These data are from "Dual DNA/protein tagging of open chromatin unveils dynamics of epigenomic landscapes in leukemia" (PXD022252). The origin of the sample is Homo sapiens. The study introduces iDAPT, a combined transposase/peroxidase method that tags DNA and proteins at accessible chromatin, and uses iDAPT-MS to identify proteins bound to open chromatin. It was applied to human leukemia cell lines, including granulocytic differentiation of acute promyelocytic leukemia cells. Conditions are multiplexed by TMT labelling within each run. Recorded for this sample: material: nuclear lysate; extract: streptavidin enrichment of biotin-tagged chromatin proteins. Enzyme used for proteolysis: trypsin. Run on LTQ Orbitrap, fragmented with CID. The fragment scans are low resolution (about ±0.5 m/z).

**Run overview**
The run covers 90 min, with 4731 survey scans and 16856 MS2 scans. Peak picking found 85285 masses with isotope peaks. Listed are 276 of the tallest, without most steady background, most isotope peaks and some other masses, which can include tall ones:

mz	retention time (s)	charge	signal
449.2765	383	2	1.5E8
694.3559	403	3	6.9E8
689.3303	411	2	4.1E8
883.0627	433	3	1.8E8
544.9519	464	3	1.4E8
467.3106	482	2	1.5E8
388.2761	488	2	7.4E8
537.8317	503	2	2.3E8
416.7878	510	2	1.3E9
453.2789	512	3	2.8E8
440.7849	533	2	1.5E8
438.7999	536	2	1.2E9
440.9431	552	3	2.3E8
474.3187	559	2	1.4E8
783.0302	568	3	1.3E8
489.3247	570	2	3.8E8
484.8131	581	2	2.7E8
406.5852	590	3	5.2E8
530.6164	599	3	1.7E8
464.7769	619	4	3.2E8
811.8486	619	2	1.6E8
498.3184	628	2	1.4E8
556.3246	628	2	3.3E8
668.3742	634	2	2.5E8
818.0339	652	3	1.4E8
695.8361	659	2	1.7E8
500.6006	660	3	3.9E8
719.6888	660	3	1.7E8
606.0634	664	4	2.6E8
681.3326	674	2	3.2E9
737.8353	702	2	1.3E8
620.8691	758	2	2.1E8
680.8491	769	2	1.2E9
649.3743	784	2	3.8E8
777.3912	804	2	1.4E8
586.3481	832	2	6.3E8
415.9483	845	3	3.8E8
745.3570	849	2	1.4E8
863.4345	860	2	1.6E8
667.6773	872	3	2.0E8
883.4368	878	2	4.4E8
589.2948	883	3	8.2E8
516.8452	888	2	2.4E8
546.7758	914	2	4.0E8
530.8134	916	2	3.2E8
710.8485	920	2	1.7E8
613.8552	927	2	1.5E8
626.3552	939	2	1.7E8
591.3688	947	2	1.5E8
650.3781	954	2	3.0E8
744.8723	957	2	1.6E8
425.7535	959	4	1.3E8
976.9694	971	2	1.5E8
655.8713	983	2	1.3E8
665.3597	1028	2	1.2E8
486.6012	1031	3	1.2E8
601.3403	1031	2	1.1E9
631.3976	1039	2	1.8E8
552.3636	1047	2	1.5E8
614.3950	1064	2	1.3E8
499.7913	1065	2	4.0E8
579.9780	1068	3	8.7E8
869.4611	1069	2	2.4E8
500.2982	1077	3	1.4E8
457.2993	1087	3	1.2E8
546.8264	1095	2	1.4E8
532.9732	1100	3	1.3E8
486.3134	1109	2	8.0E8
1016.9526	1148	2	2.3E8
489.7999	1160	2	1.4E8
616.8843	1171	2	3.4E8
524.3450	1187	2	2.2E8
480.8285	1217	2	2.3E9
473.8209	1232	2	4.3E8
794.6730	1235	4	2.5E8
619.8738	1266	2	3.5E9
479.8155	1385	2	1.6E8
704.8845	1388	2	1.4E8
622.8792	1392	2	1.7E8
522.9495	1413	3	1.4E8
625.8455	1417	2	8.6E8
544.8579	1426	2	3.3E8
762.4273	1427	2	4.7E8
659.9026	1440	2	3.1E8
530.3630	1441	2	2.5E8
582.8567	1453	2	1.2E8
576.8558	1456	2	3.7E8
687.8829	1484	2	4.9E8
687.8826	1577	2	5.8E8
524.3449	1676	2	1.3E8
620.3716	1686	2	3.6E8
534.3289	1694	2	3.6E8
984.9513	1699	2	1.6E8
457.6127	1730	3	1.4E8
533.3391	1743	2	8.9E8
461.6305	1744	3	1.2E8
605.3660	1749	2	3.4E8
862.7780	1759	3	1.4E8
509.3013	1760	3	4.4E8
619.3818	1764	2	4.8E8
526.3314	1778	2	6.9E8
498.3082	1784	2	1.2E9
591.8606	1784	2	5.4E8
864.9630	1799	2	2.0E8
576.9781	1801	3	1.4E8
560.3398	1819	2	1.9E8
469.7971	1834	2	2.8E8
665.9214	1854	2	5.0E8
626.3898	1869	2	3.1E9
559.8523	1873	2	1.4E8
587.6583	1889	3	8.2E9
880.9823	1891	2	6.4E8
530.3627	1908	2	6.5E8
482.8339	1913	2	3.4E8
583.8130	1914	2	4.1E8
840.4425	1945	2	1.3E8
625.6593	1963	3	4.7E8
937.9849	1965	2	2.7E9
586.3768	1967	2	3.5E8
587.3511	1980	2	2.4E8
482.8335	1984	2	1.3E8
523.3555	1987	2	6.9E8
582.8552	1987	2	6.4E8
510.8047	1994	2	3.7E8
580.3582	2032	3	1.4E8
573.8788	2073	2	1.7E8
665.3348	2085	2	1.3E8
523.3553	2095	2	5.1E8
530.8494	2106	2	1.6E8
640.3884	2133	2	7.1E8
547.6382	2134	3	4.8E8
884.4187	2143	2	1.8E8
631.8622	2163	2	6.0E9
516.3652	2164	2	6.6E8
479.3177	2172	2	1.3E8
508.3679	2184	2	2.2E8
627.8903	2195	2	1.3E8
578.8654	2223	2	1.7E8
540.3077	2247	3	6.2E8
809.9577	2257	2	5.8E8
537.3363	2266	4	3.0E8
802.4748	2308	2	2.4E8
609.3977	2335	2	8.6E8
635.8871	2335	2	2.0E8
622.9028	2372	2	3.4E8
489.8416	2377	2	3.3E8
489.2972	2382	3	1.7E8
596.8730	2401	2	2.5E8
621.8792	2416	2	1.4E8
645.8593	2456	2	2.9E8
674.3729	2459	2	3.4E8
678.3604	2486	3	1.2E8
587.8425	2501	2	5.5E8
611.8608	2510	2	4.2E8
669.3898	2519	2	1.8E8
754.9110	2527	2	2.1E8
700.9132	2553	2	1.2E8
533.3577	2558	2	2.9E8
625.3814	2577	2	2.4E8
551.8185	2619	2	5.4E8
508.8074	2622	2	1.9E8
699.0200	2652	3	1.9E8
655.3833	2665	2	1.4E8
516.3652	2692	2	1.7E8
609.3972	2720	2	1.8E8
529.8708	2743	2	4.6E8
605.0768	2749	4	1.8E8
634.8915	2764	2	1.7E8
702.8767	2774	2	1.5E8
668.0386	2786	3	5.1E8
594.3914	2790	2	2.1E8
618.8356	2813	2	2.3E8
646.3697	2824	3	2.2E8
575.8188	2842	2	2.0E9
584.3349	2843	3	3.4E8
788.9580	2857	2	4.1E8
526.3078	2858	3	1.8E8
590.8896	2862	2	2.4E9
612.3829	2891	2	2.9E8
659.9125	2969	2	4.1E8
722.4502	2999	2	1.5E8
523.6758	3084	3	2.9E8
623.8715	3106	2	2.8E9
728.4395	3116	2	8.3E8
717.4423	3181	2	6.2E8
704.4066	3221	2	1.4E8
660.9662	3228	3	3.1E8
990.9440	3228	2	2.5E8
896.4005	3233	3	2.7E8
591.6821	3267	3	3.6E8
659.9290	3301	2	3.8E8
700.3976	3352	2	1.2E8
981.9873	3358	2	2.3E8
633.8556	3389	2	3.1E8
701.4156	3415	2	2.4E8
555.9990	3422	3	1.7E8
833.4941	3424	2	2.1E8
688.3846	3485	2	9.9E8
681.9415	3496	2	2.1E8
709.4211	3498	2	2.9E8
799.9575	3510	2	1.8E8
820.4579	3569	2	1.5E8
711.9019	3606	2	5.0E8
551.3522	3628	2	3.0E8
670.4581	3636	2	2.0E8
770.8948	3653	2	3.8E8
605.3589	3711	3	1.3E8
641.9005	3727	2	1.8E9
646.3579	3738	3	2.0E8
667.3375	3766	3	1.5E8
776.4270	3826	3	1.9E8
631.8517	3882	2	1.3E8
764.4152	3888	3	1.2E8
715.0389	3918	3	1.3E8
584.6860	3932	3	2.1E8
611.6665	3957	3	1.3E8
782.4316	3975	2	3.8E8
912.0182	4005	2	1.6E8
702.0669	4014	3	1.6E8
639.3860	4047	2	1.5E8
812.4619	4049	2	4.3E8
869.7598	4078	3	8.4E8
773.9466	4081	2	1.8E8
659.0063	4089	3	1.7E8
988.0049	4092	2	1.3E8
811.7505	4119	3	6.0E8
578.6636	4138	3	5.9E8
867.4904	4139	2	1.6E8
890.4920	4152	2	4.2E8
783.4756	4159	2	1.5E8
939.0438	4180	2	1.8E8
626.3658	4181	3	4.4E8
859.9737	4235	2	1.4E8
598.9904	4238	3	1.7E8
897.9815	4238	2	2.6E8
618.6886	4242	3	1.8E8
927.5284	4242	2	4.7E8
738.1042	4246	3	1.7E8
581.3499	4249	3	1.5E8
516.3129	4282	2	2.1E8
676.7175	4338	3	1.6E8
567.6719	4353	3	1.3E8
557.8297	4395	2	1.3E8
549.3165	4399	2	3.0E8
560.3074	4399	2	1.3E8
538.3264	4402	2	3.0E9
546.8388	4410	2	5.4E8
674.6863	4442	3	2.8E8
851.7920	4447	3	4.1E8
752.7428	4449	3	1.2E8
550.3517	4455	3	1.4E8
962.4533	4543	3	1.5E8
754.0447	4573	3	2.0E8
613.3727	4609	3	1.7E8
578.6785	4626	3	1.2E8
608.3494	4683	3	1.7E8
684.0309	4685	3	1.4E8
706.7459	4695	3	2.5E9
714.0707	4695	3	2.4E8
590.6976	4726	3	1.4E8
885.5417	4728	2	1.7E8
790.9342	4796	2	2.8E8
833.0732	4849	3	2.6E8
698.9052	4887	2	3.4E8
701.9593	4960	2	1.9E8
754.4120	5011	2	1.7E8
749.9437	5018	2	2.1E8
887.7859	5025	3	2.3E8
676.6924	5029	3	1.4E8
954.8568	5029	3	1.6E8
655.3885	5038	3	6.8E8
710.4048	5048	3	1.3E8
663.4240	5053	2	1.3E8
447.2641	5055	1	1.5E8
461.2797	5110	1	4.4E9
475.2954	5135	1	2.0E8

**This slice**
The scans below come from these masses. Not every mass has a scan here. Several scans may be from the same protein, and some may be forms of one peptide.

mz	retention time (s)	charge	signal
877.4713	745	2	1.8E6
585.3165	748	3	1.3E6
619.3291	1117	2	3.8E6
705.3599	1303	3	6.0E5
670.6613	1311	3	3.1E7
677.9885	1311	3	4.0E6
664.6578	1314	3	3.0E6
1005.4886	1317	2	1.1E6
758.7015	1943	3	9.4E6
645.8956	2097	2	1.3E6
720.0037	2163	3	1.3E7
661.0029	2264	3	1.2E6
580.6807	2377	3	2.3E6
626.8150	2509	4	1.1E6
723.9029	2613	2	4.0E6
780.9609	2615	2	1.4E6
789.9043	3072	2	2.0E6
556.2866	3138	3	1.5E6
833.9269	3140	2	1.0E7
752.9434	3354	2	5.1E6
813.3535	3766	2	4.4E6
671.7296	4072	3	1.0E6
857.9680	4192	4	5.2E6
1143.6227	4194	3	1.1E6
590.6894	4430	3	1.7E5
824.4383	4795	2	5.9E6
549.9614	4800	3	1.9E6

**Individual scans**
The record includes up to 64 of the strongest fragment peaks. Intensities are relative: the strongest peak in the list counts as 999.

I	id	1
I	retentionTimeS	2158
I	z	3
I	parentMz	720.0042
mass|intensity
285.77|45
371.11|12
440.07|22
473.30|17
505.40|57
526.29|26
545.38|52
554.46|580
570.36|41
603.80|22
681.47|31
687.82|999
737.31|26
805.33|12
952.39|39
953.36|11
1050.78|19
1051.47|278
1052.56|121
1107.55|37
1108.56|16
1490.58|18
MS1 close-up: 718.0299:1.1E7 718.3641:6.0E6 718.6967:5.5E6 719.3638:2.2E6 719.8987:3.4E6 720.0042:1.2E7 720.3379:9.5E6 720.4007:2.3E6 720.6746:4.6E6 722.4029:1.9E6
Rank 1: (tmt)-TDDEDFVPSDAS(ph)PPK(tmt) - very likely, 95%
Protein: DNA topoisomerase 2-alpha (TOP2A, P11388)
Annotation: precursor-H3PO4+++ (687.82) | y8++ (554.46) | b7 (1051.47) | b7 M+1 (1052.56) | y8-H3PO4++ (505.40) | y8-H2O++ (545.38) | y3++ (285.77) | y3 (570.36) | b6 (952.39) | y8 (1107.55) | b7++ (526.29) | y4 (737.31) | y9++ (603.80) | b12-H3PO4 (1490.58) | y2 (473.30) | y9-H3PO4 (1108.56) | b5 (805.33) | b6 M+1 (953.36)

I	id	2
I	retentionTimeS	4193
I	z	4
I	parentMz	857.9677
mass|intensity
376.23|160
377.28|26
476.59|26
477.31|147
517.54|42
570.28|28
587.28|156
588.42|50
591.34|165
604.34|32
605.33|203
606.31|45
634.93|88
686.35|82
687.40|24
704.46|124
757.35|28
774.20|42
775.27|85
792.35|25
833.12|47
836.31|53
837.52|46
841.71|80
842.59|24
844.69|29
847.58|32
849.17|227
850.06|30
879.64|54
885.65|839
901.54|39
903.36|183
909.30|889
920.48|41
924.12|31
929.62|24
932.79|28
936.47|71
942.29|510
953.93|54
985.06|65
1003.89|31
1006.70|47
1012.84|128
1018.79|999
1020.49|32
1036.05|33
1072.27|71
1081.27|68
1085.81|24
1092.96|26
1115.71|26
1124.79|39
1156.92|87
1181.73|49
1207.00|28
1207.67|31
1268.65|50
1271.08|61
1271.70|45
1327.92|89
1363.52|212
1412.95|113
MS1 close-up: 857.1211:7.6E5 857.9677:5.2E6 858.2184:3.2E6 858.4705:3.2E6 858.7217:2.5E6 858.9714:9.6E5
Rank 1: (tmt)-TSVQFQNFSPTVVHPGDLQTQLAVQTK(tmt) - near certain, 99%
Protein: AP-2 complex subunit alpha-1 (AP2A1, O95782)
Annotation: b23++ (1363.52) | y3 (605.33) | b6-NH3 (903.36) | b8++ (591.34) | y1 (376.23) | y3-H2O (587.28) | y2 (477.31) | y4 (704.46) | b24++ (1412.95) | b22++ (1327.92) | b9++ (634.93) | b19++ (1156.92) | y5 or b5-NH3 (775.27) | y4-H2O (686.35) | y18++ (1081.27) | b21++ (1271.08) | b9 (1268.65) | y3-H2O M+1 (588.42) | y3 M+1 (606.31) | b6 (920.48) | y19++ (1124.79) | b14++ (901.54) | b17++ (1036.05) | b20++ (1207.00) | y1 M+1 (377.28) | b5 (792.35)

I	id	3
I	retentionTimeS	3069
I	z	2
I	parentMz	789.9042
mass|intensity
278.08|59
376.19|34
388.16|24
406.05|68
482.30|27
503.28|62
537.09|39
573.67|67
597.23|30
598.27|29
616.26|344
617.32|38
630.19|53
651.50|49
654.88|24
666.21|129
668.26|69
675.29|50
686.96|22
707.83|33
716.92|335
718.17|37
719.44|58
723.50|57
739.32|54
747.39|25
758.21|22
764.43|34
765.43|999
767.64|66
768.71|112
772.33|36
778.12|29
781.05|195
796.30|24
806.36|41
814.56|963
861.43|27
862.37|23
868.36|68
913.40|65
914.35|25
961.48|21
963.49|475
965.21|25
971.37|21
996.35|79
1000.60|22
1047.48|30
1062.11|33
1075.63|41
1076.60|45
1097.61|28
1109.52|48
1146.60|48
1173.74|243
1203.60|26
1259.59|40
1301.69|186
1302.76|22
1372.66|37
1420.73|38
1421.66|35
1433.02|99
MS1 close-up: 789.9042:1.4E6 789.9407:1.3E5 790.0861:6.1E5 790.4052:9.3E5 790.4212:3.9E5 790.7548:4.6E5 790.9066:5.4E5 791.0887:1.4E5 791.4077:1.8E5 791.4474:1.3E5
Rank 1: (tmt)-SGYEVPTPIQMQ - near certain, 99%
Protein: Probable ATP-dependent RNA helicase DDX59 (DDX59, Q5T1V6)
Annotation: b5 (765.43) | y7 (814.56) | b7 (963.49) | y5 (616.26) | b9 (1173.74) | precursor-H2O++ (781.05) | b10 (1301.69) | b4 (666.21) | b11 (1433.02) | y3 (406.05) | y8 (913.40) | y2 (278.08) | y5 M+1 (617.32) | b5-H2O (747.39) | y8 M+1 (914.35) | y3-H2O (388.16) | y7-H2O (796.30) | b10 M+1 (1302.76)

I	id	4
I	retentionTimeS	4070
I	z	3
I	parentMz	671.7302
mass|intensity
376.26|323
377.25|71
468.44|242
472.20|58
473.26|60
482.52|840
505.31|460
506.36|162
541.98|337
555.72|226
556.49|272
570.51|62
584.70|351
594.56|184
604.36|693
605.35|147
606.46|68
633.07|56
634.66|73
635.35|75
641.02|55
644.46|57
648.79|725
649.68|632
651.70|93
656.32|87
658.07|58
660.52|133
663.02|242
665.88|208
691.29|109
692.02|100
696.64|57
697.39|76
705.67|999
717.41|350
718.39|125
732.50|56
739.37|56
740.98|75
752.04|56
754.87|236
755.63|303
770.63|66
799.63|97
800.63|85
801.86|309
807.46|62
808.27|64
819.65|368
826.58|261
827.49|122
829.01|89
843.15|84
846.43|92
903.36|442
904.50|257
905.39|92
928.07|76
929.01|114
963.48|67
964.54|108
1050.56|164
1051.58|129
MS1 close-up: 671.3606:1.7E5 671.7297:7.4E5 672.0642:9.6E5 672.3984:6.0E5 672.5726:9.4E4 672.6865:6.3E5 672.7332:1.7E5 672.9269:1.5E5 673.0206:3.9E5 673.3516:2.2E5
Rank 1: (tmt)-LLLQEHFGEIVEK(tmt) - near certain, 99%
Protein: DNA-directed RNA polymerase III subunit RPC3 (POLR3C, Q9BUI4)
Annotation: b10++ (705.67) | b6++ or y10+++ (482.52) | b9++ (648.79) | y3 (604.36) | y2 (505.31) | b12++ (819.65) | b8++ (584.70) | y4 (717.41) | y1 (376.26) | b5 (826.58) | b11++ (754.87) | b7++ (555.72) | precursor-H2O+++ (665.88) | y8++ (594.56) | y7 (1050.56) | y2 M+1 (506.36) | y3 M+1 (605.35) | y7 M+1 (1051.58) | y4 M+1 (718.39) | b5 M+1 (827.49) | y5 (846.43) | b4 (697.39) | y1 M+1 (377.25) | b6 (963.48) | b6-H2O++ (473.26)

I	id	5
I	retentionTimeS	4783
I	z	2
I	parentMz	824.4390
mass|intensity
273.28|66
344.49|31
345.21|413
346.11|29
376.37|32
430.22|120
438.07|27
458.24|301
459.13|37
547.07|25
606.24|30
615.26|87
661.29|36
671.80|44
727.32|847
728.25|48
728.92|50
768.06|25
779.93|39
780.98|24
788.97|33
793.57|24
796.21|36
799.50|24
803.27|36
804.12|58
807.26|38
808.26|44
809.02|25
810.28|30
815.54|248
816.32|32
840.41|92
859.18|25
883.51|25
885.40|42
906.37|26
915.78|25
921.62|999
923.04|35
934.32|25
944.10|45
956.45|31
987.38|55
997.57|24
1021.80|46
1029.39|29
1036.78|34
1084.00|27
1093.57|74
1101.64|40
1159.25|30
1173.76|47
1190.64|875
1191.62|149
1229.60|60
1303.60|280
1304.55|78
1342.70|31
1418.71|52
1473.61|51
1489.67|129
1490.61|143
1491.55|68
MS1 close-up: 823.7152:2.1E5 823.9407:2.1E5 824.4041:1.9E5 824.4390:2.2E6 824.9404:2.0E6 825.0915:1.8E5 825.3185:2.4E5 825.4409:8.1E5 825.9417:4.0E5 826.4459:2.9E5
Rank 1: (tmt)-DLPGDLFNQLMR - near certain, 99%
Protein: Trafficking protein particle complex subunit 13 (TRAPPC13, A5PLN9)
Annotation: y7 (921.62) | y10 (1190.64) | b5 (727.32) | b1 (345.21) | b2 (458.24) | y11 (1303.60) | precursor-H2O++ (815.54) | y10 M+1 (1191.62) | a2 (430.22) | b6 (840.41) | y11 M+1 (1304.55) | y9 (1093.57) | b9 (1229.60) | b7 (987.38) | b11 (1473.61) | b5 M+1 (728.25) | y6 (808.26) | b8 (1101.64) | b2 M+1 (459.13) | y5 (661.29) | b10 (1342.70)

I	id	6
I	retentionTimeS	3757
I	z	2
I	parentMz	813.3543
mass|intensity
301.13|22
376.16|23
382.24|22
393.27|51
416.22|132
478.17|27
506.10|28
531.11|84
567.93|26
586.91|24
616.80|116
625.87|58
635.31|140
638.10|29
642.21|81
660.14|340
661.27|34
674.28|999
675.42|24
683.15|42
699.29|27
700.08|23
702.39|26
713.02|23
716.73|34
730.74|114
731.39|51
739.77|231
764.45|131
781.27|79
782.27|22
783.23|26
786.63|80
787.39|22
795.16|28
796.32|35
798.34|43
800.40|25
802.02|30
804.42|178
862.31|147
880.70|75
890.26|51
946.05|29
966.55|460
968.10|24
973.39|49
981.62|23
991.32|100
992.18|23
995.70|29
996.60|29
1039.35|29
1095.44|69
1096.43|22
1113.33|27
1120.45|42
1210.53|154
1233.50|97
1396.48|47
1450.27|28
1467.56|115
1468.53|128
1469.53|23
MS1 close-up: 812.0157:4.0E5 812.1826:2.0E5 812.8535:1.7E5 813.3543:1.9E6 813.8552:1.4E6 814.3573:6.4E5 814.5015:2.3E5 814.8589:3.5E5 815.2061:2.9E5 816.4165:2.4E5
Rank 1: (tmt)-YLEESDEDDLF + a sodium ion in place of a proton (+21.982 Da) (site open) - very likely, 90%
Protein: DNA topoisomerase 2-alpha (TOP2A, P11388)
Annotation: b6 (966.55) | y5 (660.14) | precursor-H2O++ (804.42) | b8 (1210.53) | y7 (862.31) | b3 (635.31) | y3 (416.22) | b4 (764.45) | y8 (991.32) | y10 (1233.50) | y4 (531.11) | y5-H2O (642.21) | b7 (1095.44) | b1 (393.27) | y8-H2O (973.39) | y9 (1120.45) | y5 M+1 (661.27) | y8 M+1 (992.18) | b7 M+1 (1096.43)

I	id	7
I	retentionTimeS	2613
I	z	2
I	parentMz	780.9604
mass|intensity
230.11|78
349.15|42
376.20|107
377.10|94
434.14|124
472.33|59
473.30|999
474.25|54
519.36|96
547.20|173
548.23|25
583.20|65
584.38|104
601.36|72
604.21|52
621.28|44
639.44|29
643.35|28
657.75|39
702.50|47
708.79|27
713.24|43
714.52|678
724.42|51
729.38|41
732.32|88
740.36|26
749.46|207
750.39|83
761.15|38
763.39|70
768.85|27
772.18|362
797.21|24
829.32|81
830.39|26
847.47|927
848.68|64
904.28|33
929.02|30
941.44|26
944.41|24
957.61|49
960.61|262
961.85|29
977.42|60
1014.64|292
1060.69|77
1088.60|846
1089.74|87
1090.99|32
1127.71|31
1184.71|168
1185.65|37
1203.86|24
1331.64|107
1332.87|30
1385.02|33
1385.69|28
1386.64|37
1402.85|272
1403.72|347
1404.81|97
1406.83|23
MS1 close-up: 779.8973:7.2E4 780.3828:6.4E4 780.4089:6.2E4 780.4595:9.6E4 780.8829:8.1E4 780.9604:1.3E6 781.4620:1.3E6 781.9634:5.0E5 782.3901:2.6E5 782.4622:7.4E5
Rank 1: (tmt)-FGIGQDIQPK(tmt) - near certain, 99%
Protein: Large ribosomal subunit protein eL8 (RPL7A, P62424)
Annotation: y2 (473.30) | b6 (847.47) | b8 (1088.60) | y4 (714.52) | precursor-H2O++ (772.18) | y7 (1014.64) | b7 (960.61) | b3 (547.20) | y9 (1184.71) | b2 (434.14) | y1 (376.20) | y3-NH3 (584.38) | a3 (519.36) | b5 (732.32) | b8 M+1 (1089.74) | y5 or b6-H2O (829.32) | y3 (601.36) | y2 M+1 (474.25) | b4 (604.21) | y6 (957.61) | a1 (349.15) | y8 (1127.71) | b3 M+1 (548.23)

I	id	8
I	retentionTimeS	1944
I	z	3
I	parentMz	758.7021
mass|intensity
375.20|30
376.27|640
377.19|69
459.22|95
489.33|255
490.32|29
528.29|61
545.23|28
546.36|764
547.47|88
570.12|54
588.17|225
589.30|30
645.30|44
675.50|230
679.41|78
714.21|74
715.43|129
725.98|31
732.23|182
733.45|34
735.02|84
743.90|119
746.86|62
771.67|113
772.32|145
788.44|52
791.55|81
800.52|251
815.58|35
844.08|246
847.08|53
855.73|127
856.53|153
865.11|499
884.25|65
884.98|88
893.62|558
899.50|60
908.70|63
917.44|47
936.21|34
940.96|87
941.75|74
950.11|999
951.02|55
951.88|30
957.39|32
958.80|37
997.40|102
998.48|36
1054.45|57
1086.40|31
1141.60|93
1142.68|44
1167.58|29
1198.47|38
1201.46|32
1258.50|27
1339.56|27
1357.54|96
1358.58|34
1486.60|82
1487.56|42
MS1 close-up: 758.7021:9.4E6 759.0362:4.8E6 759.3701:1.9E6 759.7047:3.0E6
Rank 1: NENTEGSPQEDGVELEGLK(tmt) - near certain, 99%
Protein: DNA topoisomerase 2-alpha (TOP2A, P11388)
Annotation: b18++ (950.11) | y3 (546.36) | y1 (376.27) | b17++ (893.62) | b16++ (865.11) | y2 (489.33) | b15++ (800.52) | y14++ (844.08) | y4 (675.50) | b5 (588.17) | b7 (732.23) | y12++ (772.32) | b14++ (743.90) | b13 (1357.54) | b4 or y6++ (459.22) | y3 M+1 (547.47) | b18-H2O++ (940.96) | b14-H2O++ (735.02) | b14 (1486.60) | b15-H2O++ (791.55) | b13++ (679.41) | b7-H2O (714.21) | y1 M+1 (377.19) | y15++ (908.70) | b5-H2O (570.12) | y5 (788.44) | y6 (917.44) | b6 (645.30) | b14 M+1 (1487.56) | y13++ (815.58) | b13 M+1 (1358.58) | b9 (957.39) | b11 (1201.46) | b10 (1086.40) | b5 M+1 (589.30) | y2 M+1 (490.32) | b12 (1258.50) | b13-H2O (1339.56)

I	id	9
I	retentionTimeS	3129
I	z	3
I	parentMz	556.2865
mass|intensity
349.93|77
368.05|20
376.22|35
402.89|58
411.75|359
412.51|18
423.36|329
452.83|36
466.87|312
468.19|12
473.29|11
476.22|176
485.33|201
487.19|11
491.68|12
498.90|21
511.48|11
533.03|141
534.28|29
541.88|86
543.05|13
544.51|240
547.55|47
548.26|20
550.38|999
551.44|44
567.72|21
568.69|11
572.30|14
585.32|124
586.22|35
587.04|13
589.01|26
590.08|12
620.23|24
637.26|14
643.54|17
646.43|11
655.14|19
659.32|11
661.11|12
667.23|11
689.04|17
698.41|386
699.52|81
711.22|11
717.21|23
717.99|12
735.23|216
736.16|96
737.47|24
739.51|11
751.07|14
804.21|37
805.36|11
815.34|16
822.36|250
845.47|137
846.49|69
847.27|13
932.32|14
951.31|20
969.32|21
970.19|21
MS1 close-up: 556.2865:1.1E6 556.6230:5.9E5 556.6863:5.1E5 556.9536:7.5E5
Rank 1: (tmt)-ELILFSN(deam)SDNER - very likely, 85% / (tmt)-ELILFSNSDN(deam)ER - long shot, 10%
The doubt is over which residue is modified.
Protein: DNA topoisomerase 2-alpha (TOP2A, P11388) (or a close relative)
Annotation for the first candidate: precursor-H2O+++ (550.38) | b4 (698.41) | y7++ (411.75) | b5++ (423.36) | b6++ (466.87) | y7 (822.36) | y6 (735.23) | y8++ (485.33) | y8-H2O++ (476.22) | y4 or y9-H2O++ (533.03) | b5 (845.47) | b3 (585.32) | y6 M+1 (736.16) | y9++ (541.88) | b4 M+1 (699.52) | b5 M+1 (846.49) | y7-H2O (804.21) | b3 M+1 (586.22) | y5 (620.23) | y6-H2O (717.21) | y8 (969.32) | b8++ (567.72) | y8-H2O (951.31) | y7-H2O M+1 (805.36)

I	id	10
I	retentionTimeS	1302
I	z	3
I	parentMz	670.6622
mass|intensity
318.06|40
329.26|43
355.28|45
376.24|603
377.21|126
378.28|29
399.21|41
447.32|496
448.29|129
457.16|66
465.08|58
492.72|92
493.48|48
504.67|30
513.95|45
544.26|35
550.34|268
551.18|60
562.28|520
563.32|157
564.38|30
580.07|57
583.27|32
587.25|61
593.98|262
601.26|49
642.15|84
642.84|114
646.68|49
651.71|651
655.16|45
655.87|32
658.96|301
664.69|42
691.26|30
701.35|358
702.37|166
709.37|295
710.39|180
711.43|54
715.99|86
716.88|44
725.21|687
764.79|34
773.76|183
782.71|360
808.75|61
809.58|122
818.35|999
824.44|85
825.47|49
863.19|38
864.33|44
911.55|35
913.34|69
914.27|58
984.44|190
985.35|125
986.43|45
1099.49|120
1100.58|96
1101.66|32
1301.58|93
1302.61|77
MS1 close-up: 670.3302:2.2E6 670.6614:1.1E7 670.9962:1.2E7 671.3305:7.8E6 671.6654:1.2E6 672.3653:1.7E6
Rank 1: (tmt)-VEENPDADSDFDAK(tmt) - near certain, 99%
Protein: Nuclear speckle splicing regulatory protein 1 (NSRP1, Q9H0G5)
Annotation: b13++ (818.35) | b11++ (725.21) | b10++ (651.71) | y1 (376.24) | y3 (562.28) | y2 (447.32) | b12++ (782.71) | b4 (701.35) | y4 (709.37) | b8++ (550.34) | b9++ (593.98) | b7 (984.44) | b12-H2O++ or b12-NH3++ (773.76) | b4 M+1 (702.37) | y3 M+1 (563.32) | y2 M+1 (448.29) | y1 M+1 (377.21) | b7 M+1 (985.35) | b8 (1099.49) | b8 M+1 (1100.58) | b10 (1301.58) | b7++ (492.72) | b11-H2O++ (715.99) | y5 (824.44) | b10 M+1 (1302.61) | b6 (913.34) | b3 (587.25) | y5 M+1 (825.47) | y4++ (355.28) | y7++ (513.95) | b1 (329.26) | y3-H2O (544.26) | y6 (911.55)

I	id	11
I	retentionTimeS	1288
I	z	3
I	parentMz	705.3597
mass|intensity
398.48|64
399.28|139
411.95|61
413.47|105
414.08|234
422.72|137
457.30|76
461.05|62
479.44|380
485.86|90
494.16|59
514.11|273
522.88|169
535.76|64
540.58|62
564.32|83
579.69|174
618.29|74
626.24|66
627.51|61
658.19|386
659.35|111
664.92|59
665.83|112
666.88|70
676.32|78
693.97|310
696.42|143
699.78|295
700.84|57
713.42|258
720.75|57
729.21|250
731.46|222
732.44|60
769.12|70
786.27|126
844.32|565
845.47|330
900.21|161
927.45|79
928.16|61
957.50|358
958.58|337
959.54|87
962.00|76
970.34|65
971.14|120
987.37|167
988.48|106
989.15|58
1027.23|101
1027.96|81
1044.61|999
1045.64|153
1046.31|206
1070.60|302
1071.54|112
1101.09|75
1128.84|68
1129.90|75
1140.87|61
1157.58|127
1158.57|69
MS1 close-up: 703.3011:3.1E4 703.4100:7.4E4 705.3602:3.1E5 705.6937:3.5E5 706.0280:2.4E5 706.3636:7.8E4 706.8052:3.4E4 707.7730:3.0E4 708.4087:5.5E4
Rank 1: (tmt)-ETPSSILLGSNQGSDHSR - near certain, 99%
Protein: Isoform 5 of MYND-type zinc finger-containing chromatin reader ZMYND8 (ZMYND8, Q9ULU4-5) (or a close relative)
Annotation: y10 (1044.61) | b6 (844.32) | y6 (658.19) | b7++ (479.44) | b7 (957.50) | b6 M+1 (845.47) | b8 (1070.60) | y4 (514.11) | b5-H2O (713.42) | b12++ (729.21) | b5 (731.46) | y11++ (579.69) | y10++ (522.88) | y9 (987.37) | y8 (900.21) | y10 M+1 (1045.64) | y3 (399.28) | y11 (1157.58) | y7 (786.27) | b8 M+1 (1071.54) | y6 M+1 (659.35) | y9 M+1 (988.48) | b9++ (564.32) | y11 M+1 (1158.57) | b4-H2O (626.24) | b5 M+1 (732.44) | b11++ (664.92) | y9++ (494.16)

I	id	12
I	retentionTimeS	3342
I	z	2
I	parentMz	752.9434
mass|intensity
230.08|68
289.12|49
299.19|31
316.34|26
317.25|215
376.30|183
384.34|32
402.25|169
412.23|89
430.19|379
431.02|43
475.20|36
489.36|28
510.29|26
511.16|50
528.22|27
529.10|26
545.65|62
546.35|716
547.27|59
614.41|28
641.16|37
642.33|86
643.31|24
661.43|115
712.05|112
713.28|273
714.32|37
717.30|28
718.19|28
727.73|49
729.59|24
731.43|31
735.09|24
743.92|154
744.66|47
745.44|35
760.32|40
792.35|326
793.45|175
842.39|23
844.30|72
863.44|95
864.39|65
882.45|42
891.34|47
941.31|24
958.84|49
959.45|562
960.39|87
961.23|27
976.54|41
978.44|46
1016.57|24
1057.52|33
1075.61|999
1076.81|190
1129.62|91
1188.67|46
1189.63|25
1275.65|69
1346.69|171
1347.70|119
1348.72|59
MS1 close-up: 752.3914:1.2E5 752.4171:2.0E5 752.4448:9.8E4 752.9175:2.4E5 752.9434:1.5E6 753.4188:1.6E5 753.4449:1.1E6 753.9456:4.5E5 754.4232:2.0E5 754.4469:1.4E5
Rank 1: (tmt)-SIPSMVDGLK(tmt) - near certain, 99%
Protein: DNA topoisomerase 2-alpha (TOP2A, P11388)
Annotation: y8 (1075.61) | y3 (546.35) | b7 (959.45) | b2 (430.19) | b1 (317.25) | y8 M+1 (1076.81) | y1 (376.30) | a2 (402.25) | precursor-H2O++ (743.92) | y4 (661.43) | b9 (1129.62) | b2-H2O (412.23) | b7 M+1 (960.39) | y3 M+1 (547.27) | a1 (289.12) | y9 (1188.67) | b2 M+1 (431.02) | b5 (745.44) | y8-H2O (1057.52) | y2 (489.36) | b4 (614.41) | b3-NH3 (510.29) | y9 M+1 (1189.63) | b8 (1016.57)

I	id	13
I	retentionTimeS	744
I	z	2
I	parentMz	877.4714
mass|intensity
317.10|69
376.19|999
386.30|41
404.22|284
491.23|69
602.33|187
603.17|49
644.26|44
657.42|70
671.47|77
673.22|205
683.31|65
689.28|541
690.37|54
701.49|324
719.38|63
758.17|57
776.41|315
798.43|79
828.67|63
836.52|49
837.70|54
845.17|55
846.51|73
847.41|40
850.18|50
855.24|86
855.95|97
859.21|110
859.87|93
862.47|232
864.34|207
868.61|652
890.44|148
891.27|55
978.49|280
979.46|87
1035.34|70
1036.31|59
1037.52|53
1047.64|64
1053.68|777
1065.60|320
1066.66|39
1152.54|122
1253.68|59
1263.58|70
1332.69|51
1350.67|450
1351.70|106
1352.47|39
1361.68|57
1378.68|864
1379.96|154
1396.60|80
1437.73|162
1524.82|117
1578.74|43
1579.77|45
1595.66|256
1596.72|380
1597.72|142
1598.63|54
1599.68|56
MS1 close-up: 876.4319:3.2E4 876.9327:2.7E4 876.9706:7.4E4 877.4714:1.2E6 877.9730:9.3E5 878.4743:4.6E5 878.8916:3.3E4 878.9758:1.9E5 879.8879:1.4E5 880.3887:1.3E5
Rank 1: (tmt)-SSPTVYNSPTDK(tmt) - near certain, 99%
Protein: Transmembrane protein 209 (TMEM209, Q96SK2)
Annotation: a2 or y1 (376.19) | b11 (1378.68) | y7 (1053.68) | precursor-H2O++ (868.61) | y4 (689.28) | y10 (1350.67) | b5 (701.49) | b8 (1065.60) | y5 (776.41) | b2 (404.22) | b7 (978.49) | b6 (864.34) | b4 (602.33) | y11 (1437.73) | y6 (890.44) | y8 (1152.54) | y10 M+1 (1351.70) | b7 M+1 (979.46) | y4-H2O (671.47) | b6-H2O (846.51) | b10 (1263.58) | b1 (317.10) | y2 (491.23) | b5-H2O (683.31) | b8-H2O (1047.64) | y11++ (719.38) | y9 (1253.68) | b11-NH3 (1361.68) | y6 M+1 (891.27) | y4 M+1 (690.37) | y10-H2O (1332.69) | a6 (836.52) | b4 M+1 (603.17) | b2-H2O (386.30) | b6-H2O M+1 (847.41) | b8 M+1 (1066.66)

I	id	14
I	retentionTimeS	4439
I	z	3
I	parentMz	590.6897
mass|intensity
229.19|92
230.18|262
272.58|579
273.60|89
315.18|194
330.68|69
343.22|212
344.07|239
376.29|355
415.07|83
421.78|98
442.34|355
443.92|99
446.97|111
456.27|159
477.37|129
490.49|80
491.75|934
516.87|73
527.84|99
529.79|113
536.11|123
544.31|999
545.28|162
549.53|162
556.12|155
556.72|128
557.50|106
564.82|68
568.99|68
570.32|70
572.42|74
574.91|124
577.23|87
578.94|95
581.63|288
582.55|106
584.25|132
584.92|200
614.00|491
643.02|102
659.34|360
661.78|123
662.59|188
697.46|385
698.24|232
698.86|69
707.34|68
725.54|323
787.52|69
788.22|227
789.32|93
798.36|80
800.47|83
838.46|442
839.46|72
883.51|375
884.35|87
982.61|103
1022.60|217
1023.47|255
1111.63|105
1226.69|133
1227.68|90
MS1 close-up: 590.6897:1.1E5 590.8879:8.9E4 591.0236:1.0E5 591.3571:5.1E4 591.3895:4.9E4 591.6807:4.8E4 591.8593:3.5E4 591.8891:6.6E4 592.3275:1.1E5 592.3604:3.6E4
Rank 1: (tmt)-QIILWVEDPAK(tmt) - near certain, 98%
Protein: Probable ATP-dependent RNA helicase DDX59 (DDX59, Q5T1V6)
Annotation: y3 (544.31) | b6++ (491.75) | y3++ (272.58) | b8++ (614.00) | b4 (697.46) | b5 (883.51) | y4 (659.34) | b5++ (442.34) | y1 (376.29) | b9++ (662.59) | y3 M+1 (545.28) | b8 (1226.69) | b3 (584.25) | b7 (1111.63) | b6 (982.61) | b8 M+1 (1227.68) | b5 M+1 (884.35) | y4++ (330.68) | y10++ (707.34)

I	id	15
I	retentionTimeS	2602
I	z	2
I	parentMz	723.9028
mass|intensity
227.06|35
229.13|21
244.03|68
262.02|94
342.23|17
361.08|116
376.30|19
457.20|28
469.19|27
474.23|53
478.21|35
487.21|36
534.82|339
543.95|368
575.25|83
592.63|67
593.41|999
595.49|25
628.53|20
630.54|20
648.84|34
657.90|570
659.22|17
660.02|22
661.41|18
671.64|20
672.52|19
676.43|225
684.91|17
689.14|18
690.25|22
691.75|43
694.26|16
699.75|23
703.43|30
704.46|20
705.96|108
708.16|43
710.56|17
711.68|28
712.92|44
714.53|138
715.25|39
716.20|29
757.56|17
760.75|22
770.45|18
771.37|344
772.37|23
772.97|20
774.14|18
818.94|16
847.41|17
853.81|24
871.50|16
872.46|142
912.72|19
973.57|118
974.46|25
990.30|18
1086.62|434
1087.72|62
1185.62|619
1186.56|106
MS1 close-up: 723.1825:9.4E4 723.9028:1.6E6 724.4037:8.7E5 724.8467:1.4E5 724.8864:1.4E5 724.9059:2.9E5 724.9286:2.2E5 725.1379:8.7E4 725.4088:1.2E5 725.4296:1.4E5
Rank 1: (tmt)-AGVNTVTTLVEN - near certain, 99%
Protein: Large ribosomal subunit protein eL8 (RPL7A, P62424)
Annotation: b10 (1185.62) | b9 (1086.62) | b6 (771.37) | y6 (676.43) | b7 (872.46) | precursor-H2O++ (714.53) | b8 (973.57) | y3 (361.08) | b10 M+1 (1186.56) | y2 (262.02) | y5 (575.25) | y2-H2O (244.03) | b9 M+1 (1087.72) | y4 (474.23) | b8 M+1 (974.46) | b6 M+1 (772.37)

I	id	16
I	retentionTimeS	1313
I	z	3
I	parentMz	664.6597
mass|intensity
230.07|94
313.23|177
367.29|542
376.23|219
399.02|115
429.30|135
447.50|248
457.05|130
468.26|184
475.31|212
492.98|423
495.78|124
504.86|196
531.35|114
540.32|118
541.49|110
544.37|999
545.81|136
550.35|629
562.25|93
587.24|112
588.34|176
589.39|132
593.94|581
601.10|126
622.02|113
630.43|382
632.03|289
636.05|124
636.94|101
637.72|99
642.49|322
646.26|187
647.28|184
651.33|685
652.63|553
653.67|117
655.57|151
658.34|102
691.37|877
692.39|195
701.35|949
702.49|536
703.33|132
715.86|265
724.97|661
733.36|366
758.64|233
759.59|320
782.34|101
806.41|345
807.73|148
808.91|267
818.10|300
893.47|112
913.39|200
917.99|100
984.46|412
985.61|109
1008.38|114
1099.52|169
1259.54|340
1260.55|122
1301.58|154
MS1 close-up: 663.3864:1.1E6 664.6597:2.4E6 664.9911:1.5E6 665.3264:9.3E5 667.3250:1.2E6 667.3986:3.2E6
Compared with scan 10, the neutral mass is about 18.01 Da lighter. Recurring here: scan 10's b7++, b8, b8++, b9++, b10, b10++, b11++ and y1. Shifted by that mass, divided by the ion's charge: that scan's b13++ to 808.91, y3 to 544.37, y4 to 691.37, y5 to 806.41, y6 to 893.47.
Rank 1: (tmt)-VEENPDADSDFD(-h2o)AK(tmt) - likely, 75%
Protein: Nuclear speckle splicing regulatory protein 1 (NSRP1, Q9H0G5), if the peptide is right
Annotation: y3 (544.37) | b4 (701.35) | y4 (691.37) | b10++ (651.33) | b11++ (724.97) | b8++ (550.35) | b9++ (593.94) | b4 M+1 (702.49) | b7++ (492.98) | b7 (984.46) | y5 (806.41) | b10-H2O++ (642.49) | b13++ (808.91) | b11-H2O++ (715.86) | y6++ or y2 (447.50) | y1 (376.23) | b6 (913.39) | y7++ (504.86) | y4 M+1 (692.39) | y10++ (646.26) | b8 (1099.52) | b10 (1301.58) | y2-H2O (429.30) | y7-H2O++ (495.78) | y8++ (540.32) | y8-H2O++ (531.35) | y7 (1008.38) | y6 (893.47) | b3 (587.24) | b7 M+1 (985.61)

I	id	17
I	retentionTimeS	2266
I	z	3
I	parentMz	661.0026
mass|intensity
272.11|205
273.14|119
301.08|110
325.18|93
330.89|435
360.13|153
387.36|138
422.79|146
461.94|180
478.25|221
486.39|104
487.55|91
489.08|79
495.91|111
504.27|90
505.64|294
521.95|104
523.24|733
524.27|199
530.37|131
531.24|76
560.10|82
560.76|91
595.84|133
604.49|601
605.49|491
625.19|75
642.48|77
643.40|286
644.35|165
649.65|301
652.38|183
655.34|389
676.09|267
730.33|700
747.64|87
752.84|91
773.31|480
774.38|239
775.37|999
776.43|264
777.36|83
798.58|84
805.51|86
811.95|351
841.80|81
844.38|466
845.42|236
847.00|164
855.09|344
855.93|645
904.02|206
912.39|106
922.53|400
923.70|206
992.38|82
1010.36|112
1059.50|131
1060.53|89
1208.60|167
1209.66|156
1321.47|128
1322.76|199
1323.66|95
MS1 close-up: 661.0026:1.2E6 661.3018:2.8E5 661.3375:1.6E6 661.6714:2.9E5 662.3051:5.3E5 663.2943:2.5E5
Rank 1: (tmt)-EESTVFSQAIHYANR - near certain, 99%
Protein: Myotubularin-related protein 5 (SBF1, O95248)
Annotation: b5 (775.37) | y4 (523.24) | b11++ (730.33) | y6 (773.31) | y7 (844.38) | y5++ (330.89) | b6 (922.53) | precursor-H2O+++ (655.34) | y14++ (811.95) | b5 M+1 (776.43) | y6 M+1 (774.38) | y7 M+1 (845.42) | b14++ (904.02) | b6 M+1 (923.70) | y2-NH3 (272.11) | y4 M+1 (524.27) | b10-H2O++ (652.38) | b9 (1208.60) | b13++ (847.00) | b9 M+1 (1209.66) | y3 (360.13) | y7++ (422.79) | y6++ (387.36) | y9 (1059.50) | y9++ (530.37) | y9 M+1 (1060.53) | y13++ (747.64)

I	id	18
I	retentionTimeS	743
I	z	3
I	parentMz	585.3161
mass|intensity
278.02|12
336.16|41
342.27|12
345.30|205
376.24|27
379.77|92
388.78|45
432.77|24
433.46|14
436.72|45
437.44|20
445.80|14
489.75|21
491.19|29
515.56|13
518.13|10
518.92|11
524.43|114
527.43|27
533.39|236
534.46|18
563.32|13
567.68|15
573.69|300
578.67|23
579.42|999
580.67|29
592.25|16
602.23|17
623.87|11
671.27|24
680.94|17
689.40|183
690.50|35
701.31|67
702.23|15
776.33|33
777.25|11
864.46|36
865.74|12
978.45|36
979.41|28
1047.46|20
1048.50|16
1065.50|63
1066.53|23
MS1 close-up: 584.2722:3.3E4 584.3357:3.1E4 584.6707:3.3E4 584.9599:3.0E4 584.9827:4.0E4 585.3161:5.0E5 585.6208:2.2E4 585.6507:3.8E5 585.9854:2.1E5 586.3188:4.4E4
The same neutral mass as scan 13, in a different charge state and at about the same time. The peaks in common include that scan's b5, b6, b7, b8, y2, y4 and y5.
Rank 1: (tmt)-SSPTVYNSPTDK(tmt) - near certain, 99%
Protein: Transmembrane protein 209 (TMEM209, Q96SK2)
Annotation: precursor-H2O+++ (579.42) | b8++ (533.39) | y4++ (345.30) | y4 (689.40) | b8-H2O++ (524.43) | y5-H2O++ (379.77) | b5 (701.31) | b8 (1065.50) | y6-H2O++ (436.72) | y5++ (388.78) | b7 (978.45) | b6 (864.46) | y4 M+1 (690.50) | y5 (776.33) | y2 (491.19) | b7 M+1 (979.41) | y7++ (527.43) | y4-H2O (671.27) | b6++ (432.77) | b8 M+1 (1066.53) | b7++ (489.75) | b8-H2O (1047.46) | b5 M+1 (702.23) | y5 M+1 (777.25)

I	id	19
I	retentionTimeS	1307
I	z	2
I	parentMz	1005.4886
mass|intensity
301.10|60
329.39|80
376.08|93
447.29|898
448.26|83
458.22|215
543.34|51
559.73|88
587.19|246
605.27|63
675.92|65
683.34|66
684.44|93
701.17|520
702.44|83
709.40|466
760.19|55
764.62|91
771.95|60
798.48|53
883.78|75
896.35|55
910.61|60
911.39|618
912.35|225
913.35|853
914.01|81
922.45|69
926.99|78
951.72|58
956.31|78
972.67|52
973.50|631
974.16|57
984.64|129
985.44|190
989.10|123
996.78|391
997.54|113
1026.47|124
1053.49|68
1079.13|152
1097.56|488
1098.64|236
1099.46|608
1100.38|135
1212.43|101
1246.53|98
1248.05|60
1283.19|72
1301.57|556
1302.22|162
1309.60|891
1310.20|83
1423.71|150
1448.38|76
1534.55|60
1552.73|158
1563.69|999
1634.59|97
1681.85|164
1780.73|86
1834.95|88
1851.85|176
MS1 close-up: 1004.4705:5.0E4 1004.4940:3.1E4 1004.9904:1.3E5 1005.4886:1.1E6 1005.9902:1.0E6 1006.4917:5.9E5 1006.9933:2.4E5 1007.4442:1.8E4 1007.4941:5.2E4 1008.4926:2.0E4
The same neutral mass as scan 10, in a different charge state and at about the same time. Recurring here: that scan's b6, b7, b8, b10, y1, y2, y4 and y6.
Rank 1: (tmt)-VEENPDADSDFDAK(tmt) - near certain, 99%
Protein: Nuclear speckle splicing regulatory protein 1 (NSRP1, Q9H0G5)
Annotation: b12 (1563.69) | y2 (447.29) | y10 (1309.60) | b6 (913.35) | y6 (911.39) | b8 (1099.46) | b10 (1301.57) | b4 (701.17) | y8 (1097.56) | y4 (709.40) | precursor-H2O++ (996.78) | b3 (587.19) | y8 M+1 (1098.64) | y6 M+1 (912.35) | b2 (458.22) | y13 (1681.85) | y12 (1552.73) | y11 (1423.71) | b8 M+1 (1100.38) | b7 (984.64) | y7 (1026.47) | y9 (1212.43) | b13 (1634.59) | y1 (376.08) | b4-NH3 (684.44) | y2 M+1 (448.26) | b1 (329.39) | b4-H2O (683.34) | a1 (301.10) | y12-H2O (1534.55) | b6-NH3 (896.35) | b5 (798.48)

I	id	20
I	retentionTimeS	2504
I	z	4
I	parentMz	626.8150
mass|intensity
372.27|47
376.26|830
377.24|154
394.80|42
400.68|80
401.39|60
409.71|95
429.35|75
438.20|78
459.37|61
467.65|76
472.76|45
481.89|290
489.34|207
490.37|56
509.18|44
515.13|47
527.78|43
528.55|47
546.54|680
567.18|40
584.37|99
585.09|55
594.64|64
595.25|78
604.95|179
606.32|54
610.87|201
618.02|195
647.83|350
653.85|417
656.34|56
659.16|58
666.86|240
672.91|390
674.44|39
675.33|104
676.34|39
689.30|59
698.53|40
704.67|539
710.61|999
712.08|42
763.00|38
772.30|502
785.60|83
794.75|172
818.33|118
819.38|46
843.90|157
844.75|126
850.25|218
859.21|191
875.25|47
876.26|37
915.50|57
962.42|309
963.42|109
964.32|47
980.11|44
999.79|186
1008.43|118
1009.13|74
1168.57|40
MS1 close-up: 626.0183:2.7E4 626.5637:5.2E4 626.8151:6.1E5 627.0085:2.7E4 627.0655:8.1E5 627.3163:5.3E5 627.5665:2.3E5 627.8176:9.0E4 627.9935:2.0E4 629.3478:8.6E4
Compared with scan 8, the neutral mass is about 230.15 Da heavier. Shared peaks include scan 8's y1, y2, y3, y4, y12++ and y14++. Shifted by that mass, divided by the ion's charge: that scan's b5 to 818.33, b7 to 962.42, b13++ to 794.75, b14++ to 859.21, b15++ to 915.50.
Rank 1: (tmt)-NEN(deam)TEGSPQEDGVELEGLK(tmt) - toss-up, 55% / (tmt)-N(deam)ENTEGSPQEDGVELEGLK(tmt) - toss-up, 40%
The doubt is over which residue is modified.
Protein: DNA topoisomerase 2-alpha (TOP2A, P11388)
Annotation for the first candidate: y1 (376.26) | y3 (546.54) | y12++ (772.30) | b7 (962.42) | b7++ (481.89) | y2 (489.34) | b14++ (859.21) | b13++ (794.75) | y14++ (843.90) | y1 M+1 (377.24) | b17++ (1008.43) | b5 (818.33) | b7 M+1 (963.42) | y4 (675.33) | b5++ (409.71) | b13-H2O++ (785.60) | y6++ (459.37) | b4 (689.30) | b15++ (915.50) | y2 M+1 (490.37) | b5 M+1 (819.38) | b16++ (980.11) | y5++ (394.80) | y4 M+1 (676.34)

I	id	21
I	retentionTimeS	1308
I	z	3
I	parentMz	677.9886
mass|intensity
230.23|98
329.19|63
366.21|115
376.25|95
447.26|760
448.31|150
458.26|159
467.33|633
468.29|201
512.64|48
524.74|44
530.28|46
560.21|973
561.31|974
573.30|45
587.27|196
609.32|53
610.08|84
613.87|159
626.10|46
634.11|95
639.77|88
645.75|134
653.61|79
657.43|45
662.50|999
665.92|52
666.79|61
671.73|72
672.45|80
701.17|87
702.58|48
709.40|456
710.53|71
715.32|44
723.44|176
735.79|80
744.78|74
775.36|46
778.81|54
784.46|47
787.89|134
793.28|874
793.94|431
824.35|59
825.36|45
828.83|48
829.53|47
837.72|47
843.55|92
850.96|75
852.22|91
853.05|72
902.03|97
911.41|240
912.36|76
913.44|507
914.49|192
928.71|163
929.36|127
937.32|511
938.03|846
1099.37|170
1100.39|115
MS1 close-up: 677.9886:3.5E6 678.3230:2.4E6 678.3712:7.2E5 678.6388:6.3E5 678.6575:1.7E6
Rank 1: no peptide assigned

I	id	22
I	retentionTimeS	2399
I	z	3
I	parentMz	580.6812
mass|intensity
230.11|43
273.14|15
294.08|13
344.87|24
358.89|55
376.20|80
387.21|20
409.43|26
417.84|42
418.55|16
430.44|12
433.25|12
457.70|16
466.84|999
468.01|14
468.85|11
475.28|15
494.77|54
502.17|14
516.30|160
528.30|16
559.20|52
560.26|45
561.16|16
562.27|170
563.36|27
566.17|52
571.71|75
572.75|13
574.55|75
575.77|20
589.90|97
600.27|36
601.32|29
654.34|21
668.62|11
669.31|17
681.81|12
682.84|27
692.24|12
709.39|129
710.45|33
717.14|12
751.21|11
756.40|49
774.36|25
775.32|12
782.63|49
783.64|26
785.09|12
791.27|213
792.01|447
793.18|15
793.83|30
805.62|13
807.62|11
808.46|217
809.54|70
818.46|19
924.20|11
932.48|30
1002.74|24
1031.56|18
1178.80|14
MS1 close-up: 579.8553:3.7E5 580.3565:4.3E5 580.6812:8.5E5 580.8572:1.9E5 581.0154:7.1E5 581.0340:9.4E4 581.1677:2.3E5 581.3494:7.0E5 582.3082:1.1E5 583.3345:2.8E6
Rank 1: (tmt)-K(tmt)ETDVFWK(tmt) - near certain, 99%
Protein: Replication factor C subunit 1 (RFC1, P35251)
Annotation: b4++ (466.84) | y4 (808.46) | y2 (562.27) | b5++ (516.30) | y3 (709.39) | b6++ (589.90) | y1 (376.20) | y4 M+1 (809.54) | b2++ (358.89) | y3 M+1 (710.45) | b4 (932.48) | y2 M+1 (563.36) | b7++ (682.84) | b3++ (409.43) | b5 (1031.56)

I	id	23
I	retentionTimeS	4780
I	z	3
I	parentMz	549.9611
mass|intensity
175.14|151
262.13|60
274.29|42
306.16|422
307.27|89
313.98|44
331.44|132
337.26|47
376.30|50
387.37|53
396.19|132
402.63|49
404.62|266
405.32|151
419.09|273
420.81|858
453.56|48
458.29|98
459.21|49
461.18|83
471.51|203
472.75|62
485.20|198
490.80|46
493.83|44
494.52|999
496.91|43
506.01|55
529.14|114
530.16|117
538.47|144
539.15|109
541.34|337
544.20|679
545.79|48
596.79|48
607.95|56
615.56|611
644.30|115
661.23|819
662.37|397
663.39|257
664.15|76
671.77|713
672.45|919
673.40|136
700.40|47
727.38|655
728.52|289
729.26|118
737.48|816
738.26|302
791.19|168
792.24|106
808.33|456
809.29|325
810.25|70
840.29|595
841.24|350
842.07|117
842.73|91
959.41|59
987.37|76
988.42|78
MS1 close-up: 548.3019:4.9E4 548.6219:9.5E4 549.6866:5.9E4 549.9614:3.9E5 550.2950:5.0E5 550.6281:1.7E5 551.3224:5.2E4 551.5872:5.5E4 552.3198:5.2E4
Same neutral mass as scan 5, in a different charge state and at about the same time. Recurring here: that scan's b2, b5, b6, b7, y5 and y6.
Rank 1: (tmt)-DLPGDLFNQLMR - near certain, 99%
Protein: Trafficking protein particle complex subunit 13 (TRAPPC13, A5PLN9)
Annotation: b7++ (494.52) | b6++ (420.81) | y5 (661.23) | b11++ (737.48) | b10++ (671.77) | precursor-H2O+++ (544.20) | b5 (727.38) | b9++ (615.56) | b6 (840.29) | y6 (808.33) | y2 (306.16) | y5 M+1 (662.37) | b6 M+1 (841.24) | b5 M+1 (728.52) | y3 (419.09) | y6++ (404.62) | b7-H2O++ (485.20) | y1 (175.14) | y5++ (331.44) | y4-NH3 (530.16) | y5-NH3 (644.30) | y4-H2O (529.14) | b2 (458.29) | y7++ (461.18) | b7 (987.37) | y4++ (274.29)

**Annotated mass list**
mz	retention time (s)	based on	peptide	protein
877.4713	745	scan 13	(tmt)-SSPTVYNSPTDK(tmt)	TMEM209
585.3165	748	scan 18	(tmt)-SSPTVYNSPTDK(tmt)	TMEM209
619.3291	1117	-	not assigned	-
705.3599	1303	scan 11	(tmt)-ETPSSILLGSNQGSDHSR	ZMYND8 (or a close relative)
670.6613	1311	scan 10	(tmt)-VEENPDADSDFDAK(tmt)	NSRP1
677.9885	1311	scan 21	not assigned	-
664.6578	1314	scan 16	(tmt)-VEENPDADSDFD(-h2o)AK(tmt) (uncertain)	NSRP1, if the peptide is right
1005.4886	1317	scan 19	(tmt)-VEENPDADSDFDAK(tmt)	NSRP1
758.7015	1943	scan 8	NENTEGSPQEDGVELEGLK(tmt)	TOP2A
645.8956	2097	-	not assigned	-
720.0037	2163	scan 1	(tmt)-TDDEDFVPSDAS(ph)PPK(tmt)	TOP2A
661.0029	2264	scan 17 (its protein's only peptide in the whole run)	(tmt)-EESTVFSQAIHYANR	SBF1 (rests on one peptide)
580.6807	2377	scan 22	(tmt)-K(tmt)ETDVFWK(tmt)	RFC1
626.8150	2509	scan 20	(tmt)-NEN(deam)TEGSPQEDGVELEGLK(tmt) (site uncertain)	TOP2A
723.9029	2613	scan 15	(tmt)-AGVNTVTTLVEN	RPL7A
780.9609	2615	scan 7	(tmt)-FGIGQDIQPK(tmt)	RPL7A
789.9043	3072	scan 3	(tmt)-SGYEVPTPIQMQ	DDX59
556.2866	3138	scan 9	(tmt)-ELILFSN(deam)SDNER (site uncertain)	TOP2A (or a close relative)
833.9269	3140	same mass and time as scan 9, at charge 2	(tmt)-ELILFSN(deam)SDNER (site uncertain)	TOP2A (or a close relative)
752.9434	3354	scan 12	(tmt)-SIPSMVDGLK(tmt)	TOP2A
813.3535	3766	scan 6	(tmt)-YLEESDEDDLF with a sodium ion in place of a proton (+21.982 Da) (unlocalised)	TOP2A
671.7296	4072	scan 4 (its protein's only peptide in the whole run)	(tmt)-LLLQEHFGEIVEK(tmt)	POLR3C (rests on one peptide)
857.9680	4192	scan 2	(tmt)-TSVQFQNFSPTVVHPGDLQTQLAVQTK(tmt)	AP2A1
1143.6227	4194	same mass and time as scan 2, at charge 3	(tmt)-TSVQFQNFSPTVVHPGDLQTQLAVQTK(tmt)	AP2A1
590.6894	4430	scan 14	(tmt)-QIILWVEDPAK(tmt)	DDX59
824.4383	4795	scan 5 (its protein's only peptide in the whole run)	(tmt)-DLPGDLFNQLMR	TRAPPC13 (rests on one peptide)
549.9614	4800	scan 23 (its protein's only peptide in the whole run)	(tmt)-DLPGDLFNQLMR	TRAPPC13 (rests on one peptide)

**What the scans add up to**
- Scans 1, 6, 8, 9, 12 and 20: 5 peptides of DNA topoisomerase 2-alpha (TOP2A, P11388). These scans cover residues 702-723, 1241-1259, 1343-1357 and 1521-1531 of its 1531 residues. 1 of the peptides could also come from a close relative.
- Scans 3 and 14: 2 peptides of Probable ATP-dependent RNA helicase DDX59 (DDX59, Q5T1V6). These scans cover residues 221-232 and 419-429 of its 619 residues.
- Scans 7 and 15: 2 peptides of Large ribosomal subunit protein eL8 (RPL7A, P62424). These scans cover residues 39-48 and 138-149 of its 266 residues.